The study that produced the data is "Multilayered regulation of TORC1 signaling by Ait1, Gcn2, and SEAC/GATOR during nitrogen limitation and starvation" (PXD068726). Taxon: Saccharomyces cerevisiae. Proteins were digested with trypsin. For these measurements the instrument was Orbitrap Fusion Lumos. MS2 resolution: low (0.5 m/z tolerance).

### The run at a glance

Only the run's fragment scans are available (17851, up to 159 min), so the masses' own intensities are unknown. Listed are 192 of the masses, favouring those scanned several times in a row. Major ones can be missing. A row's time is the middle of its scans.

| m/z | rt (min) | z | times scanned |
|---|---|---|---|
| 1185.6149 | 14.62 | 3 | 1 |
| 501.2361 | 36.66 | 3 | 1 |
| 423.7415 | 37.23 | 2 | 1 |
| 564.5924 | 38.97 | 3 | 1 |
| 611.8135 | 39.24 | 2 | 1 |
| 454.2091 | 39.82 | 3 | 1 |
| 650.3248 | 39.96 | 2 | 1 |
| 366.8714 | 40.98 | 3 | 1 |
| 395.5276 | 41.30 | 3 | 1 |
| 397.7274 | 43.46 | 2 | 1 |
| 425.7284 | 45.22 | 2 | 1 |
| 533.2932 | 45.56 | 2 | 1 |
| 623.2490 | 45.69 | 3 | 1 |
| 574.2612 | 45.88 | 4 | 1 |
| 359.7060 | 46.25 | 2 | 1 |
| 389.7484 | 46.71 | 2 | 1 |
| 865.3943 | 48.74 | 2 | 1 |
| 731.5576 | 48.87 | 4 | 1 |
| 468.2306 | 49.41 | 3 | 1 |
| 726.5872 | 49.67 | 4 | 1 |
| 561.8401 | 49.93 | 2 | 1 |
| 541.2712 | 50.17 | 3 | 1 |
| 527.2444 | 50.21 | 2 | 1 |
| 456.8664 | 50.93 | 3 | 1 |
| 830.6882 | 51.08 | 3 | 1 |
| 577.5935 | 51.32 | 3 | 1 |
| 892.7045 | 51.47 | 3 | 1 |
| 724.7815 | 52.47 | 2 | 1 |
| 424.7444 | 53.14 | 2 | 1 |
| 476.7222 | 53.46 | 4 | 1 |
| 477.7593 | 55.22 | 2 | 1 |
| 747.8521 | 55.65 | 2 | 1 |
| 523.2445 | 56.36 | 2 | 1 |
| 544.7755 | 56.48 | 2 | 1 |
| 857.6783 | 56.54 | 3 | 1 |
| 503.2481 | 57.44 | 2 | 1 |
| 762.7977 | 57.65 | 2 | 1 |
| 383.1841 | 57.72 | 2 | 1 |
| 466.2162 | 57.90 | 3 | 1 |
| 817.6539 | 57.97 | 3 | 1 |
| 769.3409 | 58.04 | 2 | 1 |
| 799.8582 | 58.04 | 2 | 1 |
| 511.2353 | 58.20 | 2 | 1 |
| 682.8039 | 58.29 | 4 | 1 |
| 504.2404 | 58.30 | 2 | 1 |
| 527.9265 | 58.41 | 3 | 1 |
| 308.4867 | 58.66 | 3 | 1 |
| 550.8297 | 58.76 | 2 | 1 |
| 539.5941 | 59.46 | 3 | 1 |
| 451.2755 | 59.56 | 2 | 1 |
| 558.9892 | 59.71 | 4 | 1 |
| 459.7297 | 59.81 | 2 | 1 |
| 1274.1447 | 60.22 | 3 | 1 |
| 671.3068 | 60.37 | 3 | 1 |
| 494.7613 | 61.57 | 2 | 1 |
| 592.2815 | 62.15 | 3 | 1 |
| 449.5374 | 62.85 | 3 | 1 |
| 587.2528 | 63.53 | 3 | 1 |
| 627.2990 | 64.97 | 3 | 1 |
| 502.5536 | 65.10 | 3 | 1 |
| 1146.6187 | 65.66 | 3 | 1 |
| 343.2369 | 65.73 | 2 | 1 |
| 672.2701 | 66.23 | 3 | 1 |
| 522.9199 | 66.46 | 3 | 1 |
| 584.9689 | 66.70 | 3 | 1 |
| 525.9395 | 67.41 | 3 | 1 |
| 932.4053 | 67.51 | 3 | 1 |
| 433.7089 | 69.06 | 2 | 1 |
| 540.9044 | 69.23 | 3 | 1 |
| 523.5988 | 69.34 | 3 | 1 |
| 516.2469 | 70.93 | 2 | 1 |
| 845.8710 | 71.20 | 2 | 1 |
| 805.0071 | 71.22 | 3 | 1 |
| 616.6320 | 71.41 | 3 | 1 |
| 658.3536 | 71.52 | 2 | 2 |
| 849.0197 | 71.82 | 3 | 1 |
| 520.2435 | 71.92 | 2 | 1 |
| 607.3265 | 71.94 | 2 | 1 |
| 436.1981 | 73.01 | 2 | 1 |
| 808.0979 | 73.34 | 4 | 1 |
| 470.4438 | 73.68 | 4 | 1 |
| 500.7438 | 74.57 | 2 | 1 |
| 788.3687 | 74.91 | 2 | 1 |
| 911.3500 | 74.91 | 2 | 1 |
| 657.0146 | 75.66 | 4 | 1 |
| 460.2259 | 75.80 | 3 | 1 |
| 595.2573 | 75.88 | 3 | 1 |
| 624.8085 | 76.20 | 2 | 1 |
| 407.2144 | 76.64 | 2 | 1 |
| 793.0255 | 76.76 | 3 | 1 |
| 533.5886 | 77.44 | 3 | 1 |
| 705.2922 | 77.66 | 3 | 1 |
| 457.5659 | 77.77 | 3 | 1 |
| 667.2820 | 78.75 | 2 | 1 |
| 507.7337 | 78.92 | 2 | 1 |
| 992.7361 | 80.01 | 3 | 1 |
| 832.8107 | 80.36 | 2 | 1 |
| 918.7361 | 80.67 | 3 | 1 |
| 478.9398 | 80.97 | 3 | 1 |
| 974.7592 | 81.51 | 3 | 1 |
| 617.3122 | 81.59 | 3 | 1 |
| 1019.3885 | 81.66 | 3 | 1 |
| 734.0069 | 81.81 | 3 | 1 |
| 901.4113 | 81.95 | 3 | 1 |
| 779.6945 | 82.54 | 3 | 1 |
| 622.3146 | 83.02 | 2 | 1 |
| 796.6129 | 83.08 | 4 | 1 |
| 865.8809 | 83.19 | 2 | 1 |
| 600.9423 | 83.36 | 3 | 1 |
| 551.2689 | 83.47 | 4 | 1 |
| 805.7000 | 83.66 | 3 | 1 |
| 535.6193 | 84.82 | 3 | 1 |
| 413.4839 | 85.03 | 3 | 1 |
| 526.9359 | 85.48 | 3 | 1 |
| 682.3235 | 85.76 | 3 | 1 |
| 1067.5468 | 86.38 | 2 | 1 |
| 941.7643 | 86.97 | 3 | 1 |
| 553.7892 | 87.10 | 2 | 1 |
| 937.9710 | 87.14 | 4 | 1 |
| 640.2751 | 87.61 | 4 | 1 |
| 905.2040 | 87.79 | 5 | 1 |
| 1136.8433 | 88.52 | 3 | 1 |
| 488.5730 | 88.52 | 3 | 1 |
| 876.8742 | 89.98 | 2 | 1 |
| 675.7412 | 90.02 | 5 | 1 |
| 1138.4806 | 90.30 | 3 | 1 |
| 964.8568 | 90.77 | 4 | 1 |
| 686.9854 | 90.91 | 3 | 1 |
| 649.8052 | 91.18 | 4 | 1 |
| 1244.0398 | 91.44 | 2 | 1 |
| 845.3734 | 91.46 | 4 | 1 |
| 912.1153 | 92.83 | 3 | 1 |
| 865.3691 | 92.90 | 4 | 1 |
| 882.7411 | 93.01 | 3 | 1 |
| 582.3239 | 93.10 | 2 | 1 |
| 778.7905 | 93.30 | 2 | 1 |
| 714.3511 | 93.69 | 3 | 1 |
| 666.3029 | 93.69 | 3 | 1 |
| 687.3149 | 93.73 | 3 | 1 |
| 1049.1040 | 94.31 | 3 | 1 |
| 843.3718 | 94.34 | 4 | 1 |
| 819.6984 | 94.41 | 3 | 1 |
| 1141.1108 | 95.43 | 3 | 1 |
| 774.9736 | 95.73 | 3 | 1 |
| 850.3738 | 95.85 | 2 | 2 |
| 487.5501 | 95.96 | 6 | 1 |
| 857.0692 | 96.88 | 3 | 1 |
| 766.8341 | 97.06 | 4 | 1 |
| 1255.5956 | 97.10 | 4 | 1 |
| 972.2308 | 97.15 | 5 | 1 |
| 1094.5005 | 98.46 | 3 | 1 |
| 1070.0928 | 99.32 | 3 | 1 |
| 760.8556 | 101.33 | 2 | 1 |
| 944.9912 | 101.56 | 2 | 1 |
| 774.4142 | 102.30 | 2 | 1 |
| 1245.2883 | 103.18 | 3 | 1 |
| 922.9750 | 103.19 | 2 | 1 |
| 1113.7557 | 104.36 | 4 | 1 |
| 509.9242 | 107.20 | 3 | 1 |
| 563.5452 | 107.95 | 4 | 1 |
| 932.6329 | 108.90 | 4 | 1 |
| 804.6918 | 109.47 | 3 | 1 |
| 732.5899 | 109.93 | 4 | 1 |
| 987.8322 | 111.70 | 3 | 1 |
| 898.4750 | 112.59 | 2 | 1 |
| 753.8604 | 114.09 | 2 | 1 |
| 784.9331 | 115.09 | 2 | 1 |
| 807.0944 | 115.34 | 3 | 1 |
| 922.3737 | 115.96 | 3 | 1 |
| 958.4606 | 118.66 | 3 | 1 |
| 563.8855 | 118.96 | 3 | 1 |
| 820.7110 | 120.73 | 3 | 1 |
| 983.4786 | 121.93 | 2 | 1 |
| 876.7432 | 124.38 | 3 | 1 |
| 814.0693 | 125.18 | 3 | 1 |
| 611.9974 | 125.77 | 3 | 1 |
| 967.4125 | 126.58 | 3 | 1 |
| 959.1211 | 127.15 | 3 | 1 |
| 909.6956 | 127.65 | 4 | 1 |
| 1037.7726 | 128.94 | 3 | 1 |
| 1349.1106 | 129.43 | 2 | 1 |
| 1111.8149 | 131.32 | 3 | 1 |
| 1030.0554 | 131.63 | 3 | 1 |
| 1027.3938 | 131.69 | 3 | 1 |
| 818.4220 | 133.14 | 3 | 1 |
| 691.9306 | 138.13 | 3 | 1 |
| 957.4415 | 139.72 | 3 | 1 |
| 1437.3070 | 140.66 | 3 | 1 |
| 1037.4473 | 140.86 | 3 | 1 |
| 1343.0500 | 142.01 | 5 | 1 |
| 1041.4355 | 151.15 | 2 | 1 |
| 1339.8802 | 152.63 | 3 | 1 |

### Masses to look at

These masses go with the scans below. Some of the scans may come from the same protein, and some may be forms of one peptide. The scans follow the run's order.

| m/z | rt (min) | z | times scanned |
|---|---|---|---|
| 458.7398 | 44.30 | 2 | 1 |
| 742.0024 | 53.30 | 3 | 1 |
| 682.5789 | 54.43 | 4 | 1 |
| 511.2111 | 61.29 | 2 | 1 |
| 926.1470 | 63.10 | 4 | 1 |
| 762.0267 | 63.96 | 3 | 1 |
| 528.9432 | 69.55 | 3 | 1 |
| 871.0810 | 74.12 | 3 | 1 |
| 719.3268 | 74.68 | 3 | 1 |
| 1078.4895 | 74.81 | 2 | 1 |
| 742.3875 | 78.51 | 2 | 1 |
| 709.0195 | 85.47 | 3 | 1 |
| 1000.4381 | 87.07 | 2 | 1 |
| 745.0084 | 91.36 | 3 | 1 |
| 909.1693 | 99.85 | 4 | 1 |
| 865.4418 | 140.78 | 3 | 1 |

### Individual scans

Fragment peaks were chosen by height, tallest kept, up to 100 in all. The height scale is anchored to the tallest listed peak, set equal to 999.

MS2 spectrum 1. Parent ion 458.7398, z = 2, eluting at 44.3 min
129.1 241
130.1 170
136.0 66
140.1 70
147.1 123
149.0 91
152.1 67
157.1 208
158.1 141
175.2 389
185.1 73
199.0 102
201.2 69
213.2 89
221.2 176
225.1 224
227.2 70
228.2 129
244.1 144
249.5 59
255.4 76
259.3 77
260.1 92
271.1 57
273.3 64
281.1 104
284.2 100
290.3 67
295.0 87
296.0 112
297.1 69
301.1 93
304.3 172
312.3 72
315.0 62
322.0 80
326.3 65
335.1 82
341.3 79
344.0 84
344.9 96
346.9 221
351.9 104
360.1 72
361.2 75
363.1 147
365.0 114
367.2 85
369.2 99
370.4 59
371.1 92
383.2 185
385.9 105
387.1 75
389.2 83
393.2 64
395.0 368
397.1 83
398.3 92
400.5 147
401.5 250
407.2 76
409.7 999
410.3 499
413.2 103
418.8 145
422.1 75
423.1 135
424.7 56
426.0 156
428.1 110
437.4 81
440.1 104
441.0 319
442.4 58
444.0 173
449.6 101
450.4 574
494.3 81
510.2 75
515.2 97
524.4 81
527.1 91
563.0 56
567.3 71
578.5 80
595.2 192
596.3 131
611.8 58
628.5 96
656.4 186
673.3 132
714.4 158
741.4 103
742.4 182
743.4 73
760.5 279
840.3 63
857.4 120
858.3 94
Explained peaks: 175.2: y1 | 423.1: y3 | 510.2: y4 | 673.3: y5 | 760.5: y6 | 244.1: b2 | 407.2: b3 | 494.3: b4 | 595.2: b5 | 742.4: b6 | 157.1: y1-H2O | 304.3: y2-H2O | 227.2: b2-NH3 | 389.2: b3-H2O | 129.1: a1 | 567.3: a5 | 136.0: Y immonium
Peptide: RSYSTFR (near certain, 99%)

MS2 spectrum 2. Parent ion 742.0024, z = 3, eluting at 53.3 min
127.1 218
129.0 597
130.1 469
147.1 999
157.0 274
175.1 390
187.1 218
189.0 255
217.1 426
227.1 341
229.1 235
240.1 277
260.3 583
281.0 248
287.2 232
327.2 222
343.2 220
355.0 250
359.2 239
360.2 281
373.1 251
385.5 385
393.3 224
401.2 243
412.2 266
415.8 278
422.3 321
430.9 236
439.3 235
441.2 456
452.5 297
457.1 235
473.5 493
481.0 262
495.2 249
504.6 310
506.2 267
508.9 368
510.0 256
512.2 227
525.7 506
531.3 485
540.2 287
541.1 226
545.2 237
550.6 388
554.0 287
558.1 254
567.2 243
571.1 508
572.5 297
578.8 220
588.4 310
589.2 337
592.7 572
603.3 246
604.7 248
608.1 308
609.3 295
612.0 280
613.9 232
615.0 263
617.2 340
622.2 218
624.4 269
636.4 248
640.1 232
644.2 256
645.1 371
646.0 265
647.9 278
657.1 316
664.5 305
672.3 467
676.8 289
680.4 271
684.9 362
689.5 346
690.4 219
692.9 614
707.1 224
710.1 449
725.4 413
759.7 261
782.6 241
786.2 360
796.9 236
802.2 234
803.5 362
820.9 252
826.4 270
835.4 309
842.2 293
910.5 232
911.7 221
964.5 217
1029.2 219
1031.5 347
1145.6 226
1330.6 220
Explained peaks: 260.3: y2 | 473.5: y4 | 588.4: y5 | 689.5: y6 | 803.5: y7 | 1031.5: y9 | 1145.6: y10 | 175.1: b2 | 531.3: b11-H2O 2+ | 147.1: y1 or a2
Peptide: SSSENSGNNTTNNNNTDNVIK (near certain, 99%)

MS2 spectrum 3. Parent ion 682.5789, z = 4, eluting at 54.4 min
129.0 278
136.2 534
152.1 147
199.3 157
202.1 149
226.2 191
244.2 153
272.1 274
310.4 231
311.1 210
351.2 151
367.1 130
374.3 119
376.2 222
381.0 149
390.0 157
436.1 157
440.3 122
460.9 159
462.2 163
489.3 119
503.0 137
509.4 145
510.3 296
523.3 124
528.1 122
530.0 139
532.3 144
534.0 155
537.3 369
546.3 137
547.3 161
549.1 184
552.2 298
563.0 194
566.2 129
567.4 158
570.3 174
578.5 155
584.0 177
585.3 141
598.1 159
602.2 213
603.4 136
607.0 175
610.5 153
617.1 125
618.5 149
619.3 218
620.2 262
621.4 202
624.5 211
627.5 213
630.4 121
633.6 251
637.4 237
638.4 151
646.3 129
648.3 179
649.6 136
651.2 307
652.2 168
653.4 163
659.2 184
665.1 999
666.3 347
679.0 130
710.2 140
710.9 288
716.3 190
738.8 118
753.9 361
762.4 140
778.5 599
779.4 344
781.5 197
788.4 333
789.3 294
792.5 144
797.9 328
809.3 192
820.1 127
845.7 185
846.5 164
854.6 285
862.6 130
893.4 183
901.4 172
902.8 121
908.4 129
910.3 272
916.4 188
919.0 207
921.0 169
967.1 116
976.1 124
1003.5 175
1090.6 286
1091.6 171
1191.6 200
Explained peaks: 537.3: y5 | 651.2: y6 | 788.4: y7 | 916.4: y8 | 1003.5: y9 | 1090.6: y10 | 1191.6: y11 | 753.9: y14 2+ | 919.0: y17 2+ | 351.2: b3 | 552.2: b5 | 665.1: b6 | 778.5: b7 | 244.2: y2-H2O | 648.3: b6-NH3 | 436.1: y4 or y12 3+ | 652.2: y6 isotope | 779.4: b7 isotope | 1091.6: y10 isotope
Peptide: VNHSNLLIENSSNNTSSQHNTSSSR (near certain, 99%)

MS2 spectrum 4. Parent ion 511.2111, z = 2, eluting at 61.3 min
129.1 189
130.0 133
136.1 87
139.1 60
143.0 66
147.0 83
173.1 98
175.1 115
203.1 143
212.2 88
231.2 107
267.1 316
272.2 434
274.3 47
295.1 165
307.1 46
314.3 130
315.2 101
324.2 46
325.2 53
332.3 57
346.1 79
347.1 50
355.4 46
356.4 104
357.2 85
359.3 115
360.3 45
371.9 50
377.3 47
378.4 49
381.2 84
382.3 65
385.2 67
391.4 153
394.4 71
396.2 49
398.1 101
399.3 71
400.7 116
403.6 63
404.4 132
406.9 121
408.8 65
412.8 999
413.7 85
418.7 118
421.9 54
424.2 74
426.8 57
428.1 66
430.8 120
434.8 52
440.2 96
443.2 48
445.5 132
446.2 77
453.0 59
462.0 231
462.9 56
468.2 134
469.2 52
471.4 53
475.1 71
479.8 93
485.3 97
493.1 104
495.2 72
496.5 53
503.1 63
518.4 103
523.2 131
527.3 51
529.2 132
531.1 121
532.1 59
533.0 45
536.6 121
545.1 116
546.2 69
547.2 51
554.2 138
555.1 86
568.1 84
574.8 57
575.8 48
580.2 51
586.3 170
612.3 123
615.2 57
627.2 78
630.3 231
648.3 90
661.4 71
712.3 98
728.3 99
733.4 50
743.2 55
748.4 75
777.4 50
Explained peaks: 147.0: y1 | 381.2: y3 | 468.2: y4 | 615.2: y5 | 712.3: y6 | 440.2: y7 2+ | 143.0: b2 | 406.9: b4 | 554.2: b5 | 728.3: b7 | 129.1: y1-H2O | 212.2: b3-H3PO4 | 272.2: b6-H3PO4 2+ | 630.3: b7-H3PO4 | 777.4: b8-H3PO4 | 469.2: y4 isotope
Peptide: AAS[Phospho]PFSSM[Oxidation]K (near certain, 99%)

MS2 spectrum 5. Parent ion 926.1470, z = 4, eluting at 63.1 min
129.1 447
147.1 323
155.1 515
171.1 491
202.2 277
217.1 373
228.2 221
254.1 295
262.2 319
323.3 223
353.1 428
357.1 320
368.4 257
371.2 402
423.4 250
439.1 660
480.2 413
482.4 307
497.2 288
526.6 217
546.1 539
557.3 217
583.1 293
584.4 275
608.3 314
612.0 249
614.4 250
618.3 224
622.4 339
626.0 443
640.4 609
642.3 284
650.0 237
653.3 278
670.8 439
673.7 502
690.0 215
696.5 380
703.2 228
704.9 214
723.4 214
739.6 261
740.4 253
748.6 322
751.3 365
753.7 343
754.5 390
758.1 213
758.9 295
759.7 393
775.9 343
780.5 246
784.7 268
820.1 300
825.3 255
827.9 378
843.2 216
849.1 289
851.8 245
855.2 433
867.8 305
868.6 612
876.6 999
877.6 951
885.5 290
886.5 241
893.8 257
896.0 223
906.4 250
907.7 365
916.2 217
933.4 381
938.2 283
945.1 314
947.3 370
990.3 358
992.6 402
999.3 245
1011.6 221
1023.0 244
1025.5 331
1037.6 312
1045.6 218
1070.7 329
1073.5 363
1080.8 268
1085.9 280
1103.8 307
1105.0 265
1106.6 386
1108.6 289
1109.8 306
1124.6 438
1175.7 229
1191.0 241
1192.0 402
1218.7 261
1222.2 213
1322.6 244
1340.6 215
Explained peaks: 855.2: y7 | 992.6: y8 | 1106.6: y9 | 1340.6: y11 | 217.1: b2 | 584.4: b6 | 723.4: y6-H2O | 1322.6: y11-H2O | 371.2: y3 or b4
Peptide: TDPGVNELEHNSSNLNNSNSGT[Phospho]PHNHNQNQHTN (long shot, 30%); or TDPGVNELEHNS[Phospho]SNLNNSNSGTPHNHNQNQHTN (long shot, 20%); or TDPGVNELEHNSS[Phospho]NLNNSNSGTPHNHNQNQHTN (long shot, 15%); or TDPGVNELEHNSSNLNNSNS[Phospho]GTPHNHNQNQHTN (long shot, 15%); or something unlisted (long shot, 20%)
The peaks do not settle the modification site.

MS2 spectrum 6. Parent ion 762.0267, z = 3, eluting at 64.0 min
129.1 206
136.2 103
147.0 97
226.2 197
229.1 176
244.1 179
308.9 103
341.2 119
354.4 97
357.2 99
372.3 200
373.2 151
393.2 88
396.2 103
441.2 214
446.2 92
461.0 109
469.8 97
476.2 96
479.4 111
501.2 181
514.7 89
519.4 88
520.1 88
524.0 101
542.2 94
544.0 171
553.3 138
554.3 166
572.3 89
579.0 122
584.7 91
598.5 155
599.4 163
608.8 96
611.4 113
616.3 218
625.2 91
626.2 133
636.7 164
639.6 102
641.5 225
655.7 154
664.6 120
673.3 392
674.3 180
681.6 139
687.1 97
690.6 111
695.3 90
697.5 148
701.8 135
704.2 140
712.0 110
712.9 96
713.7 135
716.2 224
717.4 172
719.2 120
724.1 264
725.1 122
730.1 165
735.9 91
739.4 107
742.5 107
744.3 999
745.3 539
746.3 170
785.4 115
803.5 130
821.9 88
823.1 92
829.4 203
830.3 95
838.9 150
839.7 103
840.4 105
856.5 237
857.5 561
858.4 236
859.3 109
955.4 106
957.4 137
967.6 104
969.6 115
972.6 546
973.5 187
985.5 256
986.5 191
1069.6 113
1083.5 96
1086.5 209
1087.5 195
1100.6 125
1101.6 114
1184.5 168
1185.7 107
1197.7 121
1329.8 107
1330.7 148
Explained peaks: 372.3: y3 | 739.4: y6 | 1083.5: y9 | 501.2: b5 | 616.3: b6 | 308.9: b6 2+ | 673.3: b7 | 744.3: b8 | 857.5: b9 | 972.6: b10 | 1100.6: b11 | 1330.7: b13 | 1069.6: b20 2+ | 441.2: y4-H3PO4 | 554.3: y5-H3PO4 | 641.5: y6-H3PO4 | 742.5: y7-H3PO4 | 856.5: y8-H3PO4 | 985.5: y9-H3PO4 | 544.0: y10-H3PO4 2+ | 129.1: a1 or y1-H2O | 840.4: y7 or b9-NH3 | 674.3: b7 isotope | 745.3: b8 isotope | 858.4: b9 isotope | 973.5: b10 isotope | 986.5: y9-H3PO4 isotope
Peptide: RTAGDDGALDQTENTSIS[Phospho]PKK (near certain, 98%)

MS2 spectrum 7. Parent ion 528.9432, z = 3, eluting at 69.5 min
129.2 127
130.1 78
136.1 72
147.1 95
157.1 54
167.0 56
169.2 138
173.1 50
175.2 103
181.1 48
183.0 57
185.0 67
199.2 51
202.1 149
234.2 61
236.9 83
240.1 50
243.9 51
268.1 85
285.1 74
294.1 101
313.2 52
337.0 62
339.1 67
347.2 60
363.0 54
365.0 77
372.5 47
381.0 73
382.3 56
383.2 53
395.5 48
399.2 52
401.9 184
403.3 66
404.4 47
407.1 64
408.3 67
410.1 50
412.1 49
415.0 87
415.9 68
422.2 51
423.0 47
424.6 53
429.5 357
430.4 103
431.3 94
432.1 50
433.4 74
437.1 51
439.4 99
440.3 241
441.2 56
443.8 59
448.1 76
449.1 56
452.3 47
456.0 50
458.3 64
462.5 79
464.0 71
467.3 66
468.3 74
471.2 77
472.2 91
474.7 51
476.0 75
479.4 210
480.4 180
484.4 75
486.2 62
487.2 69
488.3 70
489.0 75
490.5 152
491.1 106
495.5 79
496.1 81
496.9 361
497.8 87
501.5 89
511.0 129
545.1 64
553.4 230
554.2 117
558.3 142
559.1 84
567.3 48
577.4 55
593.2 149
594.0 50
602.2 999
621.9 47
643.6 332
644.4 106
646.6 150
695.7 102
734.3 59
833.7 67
Explained peaks: 175.2: y1 | 472.2: y4 | 236.9: y4 2+ | 440.3: y8 2+ | 294.1: y8 3+ | 553.4: y10 2+ | 602.2: y11 2+ | 202.1: b2 | 593.2: b5 | 643.6: y12-H3PO4 2+ | 429.5: y12-H3PO4 3+ | 401.9: b8-H2O 2+ or y11 3+ | 594.0: b5 isotope
Peptide: SNT[Phospho]PLLGGRHPLSR (near certain, 98%)

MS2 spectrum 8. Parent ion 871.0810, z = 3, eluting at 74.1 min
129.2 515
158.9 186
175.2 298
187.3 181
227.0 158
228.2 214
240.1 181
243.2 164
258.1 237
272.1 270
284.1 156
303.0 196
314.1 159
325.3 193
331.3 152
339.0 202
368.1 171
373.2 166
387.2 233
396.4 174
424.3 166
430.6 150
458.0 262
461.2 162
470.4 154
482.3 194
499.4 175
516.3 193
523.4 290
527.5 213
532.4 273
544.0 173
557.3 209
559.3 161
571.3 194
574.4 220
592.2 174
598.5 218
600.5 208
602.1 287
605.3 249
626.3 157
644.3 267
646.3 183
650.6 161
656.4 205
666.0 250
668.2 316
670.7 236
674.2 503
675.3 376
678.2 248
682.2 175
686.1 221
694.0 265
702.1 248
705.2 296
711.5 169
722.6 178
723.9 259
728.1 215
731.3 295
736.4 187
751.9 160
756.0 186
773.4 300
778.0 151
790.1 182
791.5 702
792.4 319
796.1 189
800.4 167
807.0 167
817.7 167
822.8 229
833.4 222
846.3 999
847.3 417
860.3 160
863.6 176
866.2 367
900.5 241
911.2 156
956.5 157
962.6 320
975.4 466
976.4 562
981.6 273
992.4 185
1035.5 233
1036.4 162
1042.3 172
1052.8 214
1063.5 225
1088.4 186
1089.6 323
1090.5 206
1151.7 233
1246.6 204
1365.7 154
Explained peaks: 175.2: y1 | 516.3: y4 | 846.3: y8 | 975.4: y9 | 1088.4: y10 | 1246.6: y12 | 731.3: y14 2+ | 911.2: y18 2+ | 557.3: b5 | 644.3: b6 | 791.5: b7 | 396.4: b7 2+ | 992.4: b9 | 1063.5: b10 | 532.4: b10 2+ | 1365.7: b13 | 272.1: y2-NH3 | 626.3: b6-H2O | 773.4: b7-H2O | 860.3: b8-H2O | 129.2: a1 | 674.2: y6 or y13 2+ | 792.4: b7 isotope | 847.3: y8 isotope
Peptide: RSQANSFSNASNTGTLEGDSANLNR (near certain, 99%)

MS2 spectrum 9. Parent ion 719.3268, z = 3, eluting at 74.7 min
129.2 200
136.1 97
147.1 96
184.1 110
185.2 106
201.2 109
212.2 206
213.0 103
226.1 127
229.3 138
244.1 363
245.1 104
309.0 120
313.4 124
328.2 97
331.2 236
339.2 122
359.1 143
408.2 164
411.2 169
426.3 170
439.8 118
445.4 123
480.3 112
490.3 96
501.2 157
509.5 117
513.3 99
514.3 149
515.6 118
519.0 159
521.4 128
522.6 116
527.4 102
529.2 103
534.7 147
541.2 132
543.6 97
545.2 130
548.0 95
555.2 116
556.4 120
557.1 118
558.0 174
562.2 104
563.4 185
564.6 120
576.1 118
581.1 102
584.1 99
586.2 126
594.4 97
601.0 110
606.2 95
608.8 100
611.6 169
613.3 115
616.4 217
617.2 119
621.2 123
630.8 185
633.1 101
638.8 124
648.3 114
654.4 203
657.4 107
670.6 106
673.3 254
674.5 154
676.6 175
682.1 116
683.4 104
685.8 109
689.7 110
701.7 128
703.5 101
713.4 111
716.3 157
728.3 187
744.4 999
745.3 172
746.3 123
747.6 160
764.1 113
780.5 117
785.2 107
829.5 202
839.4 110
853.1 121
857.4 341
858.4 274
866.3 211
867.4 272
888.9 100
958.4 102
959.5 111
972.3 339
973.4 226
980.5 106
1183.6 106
Against scan 6, this peptide measures about 128.10 Da lighter. The peaks in common include scan 6's b5, b6, b7, b8 and b10. Shifted by that mass: that scan's y3 to 244.1 (y2 here).
Explained peaks: 147.1: y1 | 244.1: y2 | 411.2: y3 | 501.2: b5 | 616.4: b6 | 673.3: b7 | 744.4: b8 | 972.3: b10 | 426.3: y4-H3PO4 | 513.3: y5-H3PO4 | 728.3: y7-H3PO4 | 958.4: y9-H3PO4 | 839.4: b9-H2O | 129.2: a1 or y1-H2O | 857.4: b9 or y8-H3PO4 | 745.3: b8 isotope | 973.4: b10 isotope
Peptide: RTAGDDGALDQTENTSIS[Phospho]PK (likely, 80%); or RTAGDDGALDQT[Phospho]ENTSISPK (long shot, 5%); or RTAGDDGALDQTENTS[Phospho]ISPK (long shot, 5%)
The peaks do not settle the modification site.

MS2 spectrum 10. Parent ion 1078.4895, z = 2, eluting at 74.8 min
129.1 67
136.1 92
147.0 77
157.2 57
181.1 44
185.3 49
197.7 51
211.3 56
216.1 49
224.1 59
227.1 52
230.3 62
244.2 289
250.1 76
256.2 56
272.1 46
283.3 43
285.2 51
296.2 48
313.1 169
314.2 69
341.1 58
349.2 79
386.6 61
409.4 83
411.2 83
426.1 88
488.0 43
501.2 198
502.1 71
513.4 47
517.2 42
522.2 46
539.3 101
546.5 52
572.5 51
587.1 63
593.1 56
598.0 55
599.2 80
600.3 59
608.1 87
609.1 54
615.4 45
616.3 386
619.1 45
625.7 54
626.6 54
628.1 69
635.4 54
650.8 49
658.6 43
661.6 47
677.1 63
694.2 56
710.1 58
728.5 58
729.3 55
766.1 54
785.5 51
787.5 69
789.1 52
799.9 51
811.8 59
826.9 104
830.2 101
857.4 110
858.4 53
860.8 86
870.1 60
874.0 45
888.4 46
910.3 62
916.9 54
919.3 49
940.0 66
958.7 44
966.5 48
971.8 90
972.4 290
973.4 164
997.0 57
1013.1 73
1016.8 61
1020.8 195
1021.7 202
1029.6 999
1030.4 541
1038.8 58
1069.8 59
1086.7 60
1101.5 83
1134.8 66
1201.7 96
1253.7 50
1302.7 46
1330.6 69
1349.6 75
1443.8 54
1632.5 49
Against scan 6, this peptide measures about 128.09 Da lighter. The peaks in common include that scan's b5, b6, b10 and b13. Moved by the same mass: scan 6's y3 to 244.2 (y2 here).
Explained peaks: 147.0: y1 | 244.2: y2 | 411.2: y3 | 501.2: b5 | 616.3: b6 | 972.4: b10 | 1330.6: b13 | 227.1: y2-NH3 | 313.1: y3-H3PO4 | 426.1: y4-H3PO4 | 513.4: y5-H3PO4 | 694.2: y6-H2O | 728.5: y7-H3PO4 | 1086.7: y10-H3PO4 | 599.2: b6-NH3 | 230.3: a2 | 857.4: b9 or y8-H3PO4 | 1201.7: y11-H3PO4 or b12 | 1029.6: p-H3PO4 2+ | 502.1: b5 isotope | 973.4: b10 isotope
Peptide: RTAGDDGALDQTENTSIS[Phospho]PK (very likely, 90%); or RTAGDDGALDQTENTS[Phospho]ISPK (long shot, 5%)
The peaks do not settle the modification site.

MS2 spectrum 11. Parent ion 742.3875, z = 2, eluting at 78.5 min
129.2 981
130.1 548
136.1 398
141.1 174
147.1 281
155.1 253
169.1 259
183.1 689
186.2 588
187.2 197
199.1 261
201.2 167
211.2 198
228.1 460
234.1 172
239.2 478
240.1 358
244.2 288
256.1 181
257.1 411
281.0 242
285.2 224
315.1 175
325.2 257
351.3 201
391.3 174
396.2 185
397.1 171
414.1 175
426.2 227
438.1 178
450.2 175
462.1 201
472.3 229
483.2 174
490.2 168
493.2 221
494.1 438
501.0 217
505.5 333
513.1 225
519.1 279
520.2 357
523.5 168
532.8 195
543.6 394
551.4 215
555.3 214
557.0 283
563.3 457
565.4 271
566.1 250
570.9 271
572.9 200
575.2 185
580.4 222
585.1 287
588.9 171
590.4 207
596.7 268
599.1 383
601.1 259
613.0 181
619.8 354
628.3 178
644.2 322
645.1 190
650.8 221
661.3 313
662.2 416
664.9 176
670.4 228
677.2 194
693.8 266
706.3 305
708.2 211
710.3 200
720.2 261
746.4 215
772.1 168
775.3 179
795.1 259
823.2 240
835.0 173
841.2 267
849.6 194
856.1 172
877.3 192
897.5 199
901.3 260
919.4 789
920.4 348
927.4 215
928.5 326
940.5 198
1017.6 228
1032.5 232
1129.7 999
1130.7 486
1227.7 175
Explained peaks: 147.1: y1 | 234.1: y2 | 661.3: y5 | 1017.6: y9 | 1130.7: y10 | 1227.7: y11 | 186.2: b2 | 257.1: b3 | 129.2: y1-H2O | 563.3: y5-H3PO4 | 1129.7: y11-H3PO4 | 169.1: b2-NH3 | 239.2: b3-H2O | 136.1: Y immonium
Peptide: GKAPIGTVVS[Phospho]PYSK (near certain, 99%)

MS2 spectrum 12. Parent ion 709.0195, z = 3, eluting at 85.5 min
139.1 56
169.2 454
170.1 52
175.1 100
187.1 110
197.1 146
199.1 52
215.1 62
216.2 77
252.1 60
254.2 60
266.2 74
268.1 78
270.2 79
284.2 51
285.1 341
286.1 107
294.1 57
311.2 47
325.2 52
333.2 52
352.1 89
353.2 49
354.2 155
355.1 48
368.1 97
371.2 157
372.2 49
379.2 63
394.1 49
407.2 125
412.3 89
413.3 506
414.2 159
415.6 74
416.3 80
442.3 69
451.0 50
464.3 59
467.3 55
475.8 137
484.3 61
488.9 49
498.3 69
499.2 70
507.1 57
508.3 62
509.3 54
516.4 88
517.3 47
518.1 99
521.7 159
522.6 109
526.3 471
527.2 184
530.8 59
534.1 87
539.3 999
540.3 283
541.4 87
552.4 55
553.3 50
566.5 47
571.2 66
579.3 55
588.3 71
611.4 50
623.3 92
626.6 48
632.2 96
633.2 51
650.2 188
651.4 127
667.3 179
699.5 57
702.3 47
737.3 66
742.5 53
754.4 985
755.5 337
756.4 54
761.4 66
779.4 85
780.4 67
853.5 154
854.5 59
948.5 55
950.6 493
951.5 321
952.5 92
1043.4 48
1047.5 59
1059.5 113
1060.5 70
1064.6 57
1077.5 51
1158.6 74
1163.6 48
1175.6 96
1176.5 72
Explained peaks: 175.1: y1 | 371.2: y3 | 442.3: y4 | 539.3: y5 | 667.3: y6 | 754.4: y7 | 853.5: y8 | 950.6: y9 | 475.8: y9 2+ | 1064.6: y10 | 285.1: b2 | 413.3: b3 | 526.3: b4 | 623.3: b5 | 1175.6: b10 | 354.2: y3-NH3 | 779.4: b7-H3PO4 | 1043.4: b9-H2O | 1077.5: b10-H3PO4 | 355.1: y3-NH3 isotope | 372.2: y3 isotope | 414.2: b3 isotope | 527.2: b4 isotope | 540.3: y5 isotope | 755.5: y7 isotope | 854.5: y8 isotope | 951.5: y9 isotope | 1176.5: b10 isotope
Peptide: FHQIPSS[Phospho]PSNPVSQPAPVR (likely, 65%); or FHQIPS[Phospho]SPSNPVSQPAPVR (long shot, 15%); or FHQIPSSPS[Phospho]NPVSQPAPVR (long shot, 15%)
The peaks do not settle the modification site.

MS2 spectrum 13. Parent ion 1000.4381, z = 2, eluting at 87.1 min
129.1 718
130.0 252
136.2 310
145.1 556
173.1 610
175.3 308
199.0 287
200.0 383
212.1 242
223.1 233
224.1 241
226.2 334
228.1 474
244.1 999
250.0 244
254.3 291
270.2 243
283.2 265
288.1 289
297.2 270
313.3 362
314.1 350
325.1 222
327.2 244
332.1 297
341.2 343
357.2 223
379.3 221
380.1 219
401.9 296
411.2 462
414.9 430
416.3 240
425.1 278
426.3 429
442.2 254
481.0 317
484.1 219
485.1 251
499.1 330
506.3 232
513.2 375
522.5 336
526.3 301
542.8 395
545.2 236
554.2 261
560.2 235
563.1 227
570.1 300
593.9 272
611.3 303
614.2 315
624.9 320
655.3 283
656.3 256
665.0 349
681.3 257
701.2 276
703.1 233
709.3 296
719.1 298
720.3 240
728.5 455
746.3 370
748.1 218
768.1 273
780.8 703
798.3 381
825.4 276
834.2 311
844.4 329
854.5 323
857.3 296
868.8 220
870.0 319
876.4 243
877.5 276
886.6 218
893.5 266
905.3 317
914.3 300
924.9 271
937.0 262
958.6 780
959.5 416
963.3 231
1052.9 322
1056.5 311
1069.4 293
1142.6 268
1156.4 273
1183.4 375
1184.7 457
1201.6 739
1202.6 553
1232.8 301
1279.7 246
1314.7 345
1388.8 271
Explained peaks: 244.1: y2 | 411.2: y3 | 611.3: y5 | 1056.5: y9 | 1184.7: y10 | 173.1: b2 | 701.2: b8 | 129.1: y1-H2O | 226.2: y2-H2O | 313.3: y3-H3PO4 | 426.3: y4-H3PO4 | 506.3: y4-H2O | 513.2: y5-H3PO4 | 728.5: y7-H3PO4 | 857.3: y8-H3PO4 | 958.6: y9-H3PO4 | 1201.6: y11-H3PO4 | 1314.7: y12-H3PO4 | 212.1: b3-H2O | 327.2: b4-H2O | 442.2: b5-H2O | 499.1: b6-H2O | 570.1: b7-H2O | 1156.4: b12-H2O | 145.1: a2 | 560.2: a7 | 959.5: y9-H3PO4 isotope | 1202.6: y11-H3PO4 isotope
Peptide: TAGDDGALDQTENTSIS[Phospho]PK (near certain, 99%)

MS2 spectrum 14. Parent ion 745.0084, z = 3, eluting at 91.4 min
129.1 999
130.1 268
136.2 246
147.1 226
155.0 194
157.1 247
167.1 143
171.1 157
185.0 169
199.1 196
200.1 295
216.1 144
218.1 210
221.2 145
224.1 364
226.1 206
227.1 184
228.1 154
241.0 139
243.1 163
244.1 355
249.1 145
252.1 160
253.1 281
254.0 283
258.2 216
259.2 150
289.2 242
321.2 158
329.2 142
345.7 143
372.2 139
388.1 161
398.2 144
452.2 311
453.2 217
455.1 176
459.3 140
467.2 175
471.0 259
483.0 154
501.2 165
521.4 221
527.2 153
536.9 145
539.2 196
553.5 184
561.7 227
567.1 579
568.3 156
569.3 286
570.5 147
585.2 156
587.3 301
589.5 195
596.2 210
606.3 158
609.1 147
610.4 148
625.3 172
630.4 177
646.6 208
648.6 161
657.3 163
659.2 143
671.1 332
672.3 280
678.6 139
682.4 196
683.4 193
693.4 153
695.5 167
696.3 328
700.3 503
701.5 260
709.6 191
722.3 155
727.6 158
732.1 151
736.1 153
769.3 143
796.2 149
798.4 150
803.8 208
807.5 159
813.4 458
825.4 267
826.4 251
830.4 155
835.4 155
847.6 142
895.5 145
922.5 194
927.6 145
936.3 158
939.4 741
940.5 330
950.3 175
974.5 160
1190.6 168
Explained peaks: 147.1: y1 | 218.1: y2 | 289.2: y3 | 452.2: y4 | 567.1: y5 | 696.3: y6 | 939.4: y8 | 200.1: b2 | 329.2: b3 | 587.3: b5 | 700.3: b6 | 813.4: b7 | 769.3: b13 2+ | 129.1: y1-H2O | 568.3: y5 isotope | 701.5: b6 isotope | 940.5: y8 isotope
Peptide: AKEEELINS[Phospho]SINEEDYAAK (toss-up, 50%); or AKEEELINSS[Phospho]INEEDYAAK (toss-up, 45%)
The peaks do not settle the modification site.

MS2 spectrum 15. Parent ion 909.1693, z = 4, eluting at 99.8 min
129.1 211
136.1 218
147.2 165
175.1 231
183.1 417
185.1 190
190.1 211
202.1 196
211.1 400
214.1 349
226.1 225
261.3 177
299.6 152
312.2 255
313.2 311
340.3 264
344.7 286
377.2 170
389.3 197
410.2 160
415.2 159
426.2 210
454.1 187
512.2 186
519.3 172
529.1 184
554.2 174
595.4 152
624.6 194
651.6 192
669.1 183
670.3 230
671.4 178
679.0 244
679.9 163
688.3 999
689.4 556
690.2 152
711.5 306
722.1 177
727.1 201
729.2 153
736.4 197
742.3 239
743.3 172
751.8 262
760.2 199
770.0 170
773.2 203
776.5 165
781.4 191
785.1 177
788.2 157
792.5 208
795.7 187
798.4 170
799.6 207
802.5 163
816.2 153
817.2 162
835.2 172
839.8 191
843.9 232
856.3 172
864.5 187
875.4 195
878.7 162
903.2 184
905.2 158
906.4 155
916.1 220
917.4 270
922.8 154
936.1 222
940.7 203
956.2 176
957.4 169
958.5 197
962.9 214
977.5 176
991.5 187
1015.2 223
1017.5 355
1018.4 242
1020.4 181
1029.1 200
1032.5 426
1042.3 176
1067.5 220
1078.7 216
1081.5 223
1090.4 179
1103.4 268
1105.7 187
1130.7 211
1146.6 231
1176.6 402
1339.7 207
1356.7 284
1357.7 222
Explained peaks: 175.1: y1 | 389.3: y3 | 688.3: y6 | 1017.5: y9 | 1146.6: y10 | 1356.7: y12 | 1020.4: b8 | 670.3: y6-H2O | 798.4: y7-H2O | 226.1: b2-H2O | 875.4: b15 2+ or b7-NH3 | 136.1: Y immonium | 689.4: y6 isotope | 1018.4: y9 isotope | 1357.7: y12 isotope
Peptide: ENAEYERKTPGDEETT[Phospho]TFVPLENSQPSDTIR (long shot, 30%); or ENAEYERKTPGDEETTT[Phospho]FVPLENSQPSDTIR (long shot, 25%); or ENAEYERKT[Phospho]PGDEETTTFVPLENSQPSDTIR (long shot, 25%); or ENAEY[Phospho]ERKTPGDEETTTFVPLENSQPSDTIR (long shot, 15%)
The peaks do not settle the modification site.

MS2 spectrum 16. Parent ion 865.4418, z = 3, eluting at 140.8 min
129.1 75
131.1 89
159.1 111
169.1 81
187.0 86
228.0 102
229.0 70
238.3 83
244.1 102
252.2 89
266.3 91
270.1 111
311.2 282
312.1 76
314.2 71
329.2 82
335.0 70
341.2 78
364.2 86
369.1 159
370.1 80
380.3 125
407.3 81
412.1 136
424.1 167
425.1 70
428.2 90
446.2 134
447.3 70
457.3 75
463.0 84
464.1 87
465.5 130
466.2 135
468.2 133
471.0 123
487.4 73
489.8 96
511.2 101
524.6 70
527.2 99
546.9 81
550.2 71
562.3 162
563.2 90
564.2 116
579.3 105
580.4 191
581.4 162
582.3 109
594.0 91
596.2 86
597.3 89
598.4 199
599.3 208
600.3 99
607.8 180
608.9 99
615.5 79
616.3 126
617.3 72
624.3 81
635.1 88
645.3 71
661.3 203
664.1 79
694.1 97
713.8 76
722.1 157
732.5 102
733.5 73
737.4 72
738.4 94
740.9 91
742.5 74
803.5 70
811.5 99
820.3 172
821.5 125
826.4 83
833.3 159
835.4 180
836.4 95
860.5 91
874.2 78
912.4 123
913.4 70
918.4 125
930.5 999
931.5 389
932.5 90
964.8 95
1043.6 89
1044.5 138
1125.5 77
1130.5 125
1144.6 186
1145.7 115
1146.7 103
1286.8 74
Explained peaks: 335.0: y3 | 562.3: y5 | 661.3: y6 | 732.5: y7 | 930.5: y9 | 1043.6: y10 | 1144.6: y11 | 159.1: b2 | 616.3: b7 | 1130.5: b22 2+ | 129.1: y1-H2O | 446.2: y4-NH3 | 527.2: b6-H2O | 1125.5: b12-H3PO4 | 918.4: b19-H3PO4 2+ | 131.1: a2 | 833.3: y8 or b16 2+ | 931.5: y9 isotope | 1145.7: y11 isotope
Peptide: SASNQGAPFS[Phospho]PVNITLPTAVVQTSK (near certain, 98%)

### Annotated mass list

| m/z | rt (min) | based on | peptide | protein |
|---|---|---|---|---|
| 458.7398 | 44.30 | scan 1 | RSYSTFR | THR4 |
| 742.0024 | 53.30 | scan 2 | SSSENSGNNTTNNNNTDNVIK | SUM1 |
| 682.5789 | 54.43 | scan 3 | VNHSNLLIENSSNNTSSQHNTSSSR | SUM1 |
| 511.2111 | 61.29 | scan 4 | AAS[Phospho]PFSSM[Oxidation]K | SMY2 |
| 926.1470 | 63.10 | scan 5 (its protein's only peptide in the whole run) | TDPGVNELEHNSSNLNNSNSGT[Phospho]PHNHNQNQHTN (only a guess) | RSF1, if the peptide is right (rests on one peptide) |
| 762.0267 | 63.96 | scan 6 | RTAGDDGALDQTENTSIS[Phospho]PKK | SUM1 |
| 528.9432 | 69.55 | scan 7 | SNT[Phospho]PLLGGRHPLSR | SMY2 |
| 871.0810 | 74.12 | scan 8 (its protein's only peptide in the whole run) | RSQANSFSNASNTGTLEGDSANLNR | ATG21 (rests on one peptide) |
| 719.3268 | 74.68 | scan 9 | RTAGDDGALDQTENTSIS[Phospho]PK (site uncertain) | SUM1 |
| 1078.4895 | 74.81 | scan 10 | RTAGDDGALDQTENTSIS[Phospho]PK (site uncertain) | SUM1 |
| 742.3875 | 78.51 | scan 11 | GKAPIGTVVS[Phospho]PYSK | SMY2 |
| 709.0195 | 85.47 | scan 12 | FHQIPSS[Phospho]PSNPVSQPAPVR (site uncertain) | SUM1 |
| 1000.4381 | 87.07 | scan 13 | TAGDDGALDQTENTSIS[Phospho]PK | SUM1 |
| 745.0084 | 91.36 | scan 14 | AKEEELINS[Phospho]SINEEDYAAK (site uncertain) | SUM1 |
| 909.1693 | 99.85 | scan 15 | ENAEYERKTPGDEETT[Phospho]TFVPLENSQPSDTIR (site uncertain) | SUM1 |
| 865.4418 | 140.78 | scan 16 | SASNQGAPFS[Phospho]PVNITLPTAVVQTSK | SUM1 |

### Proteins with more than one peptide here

- Scans 2, 3, 6, 9, 10, 12, 13, 14, 15 and 16: 9 peptides of Suppressor of mar1-1 protein (SUM1, P46676). These scans cover residues 180-204, 233-257, 373-391, 453-473, 689-719, 721-741 and 850-868 of its 1062 residues.
- Scans 4, 7 and 11: 3 peptides of Protein SMY2 (SMY2, P32909). These scans cover residues 68-81, 94-102 and 593-606 of its 740 residues.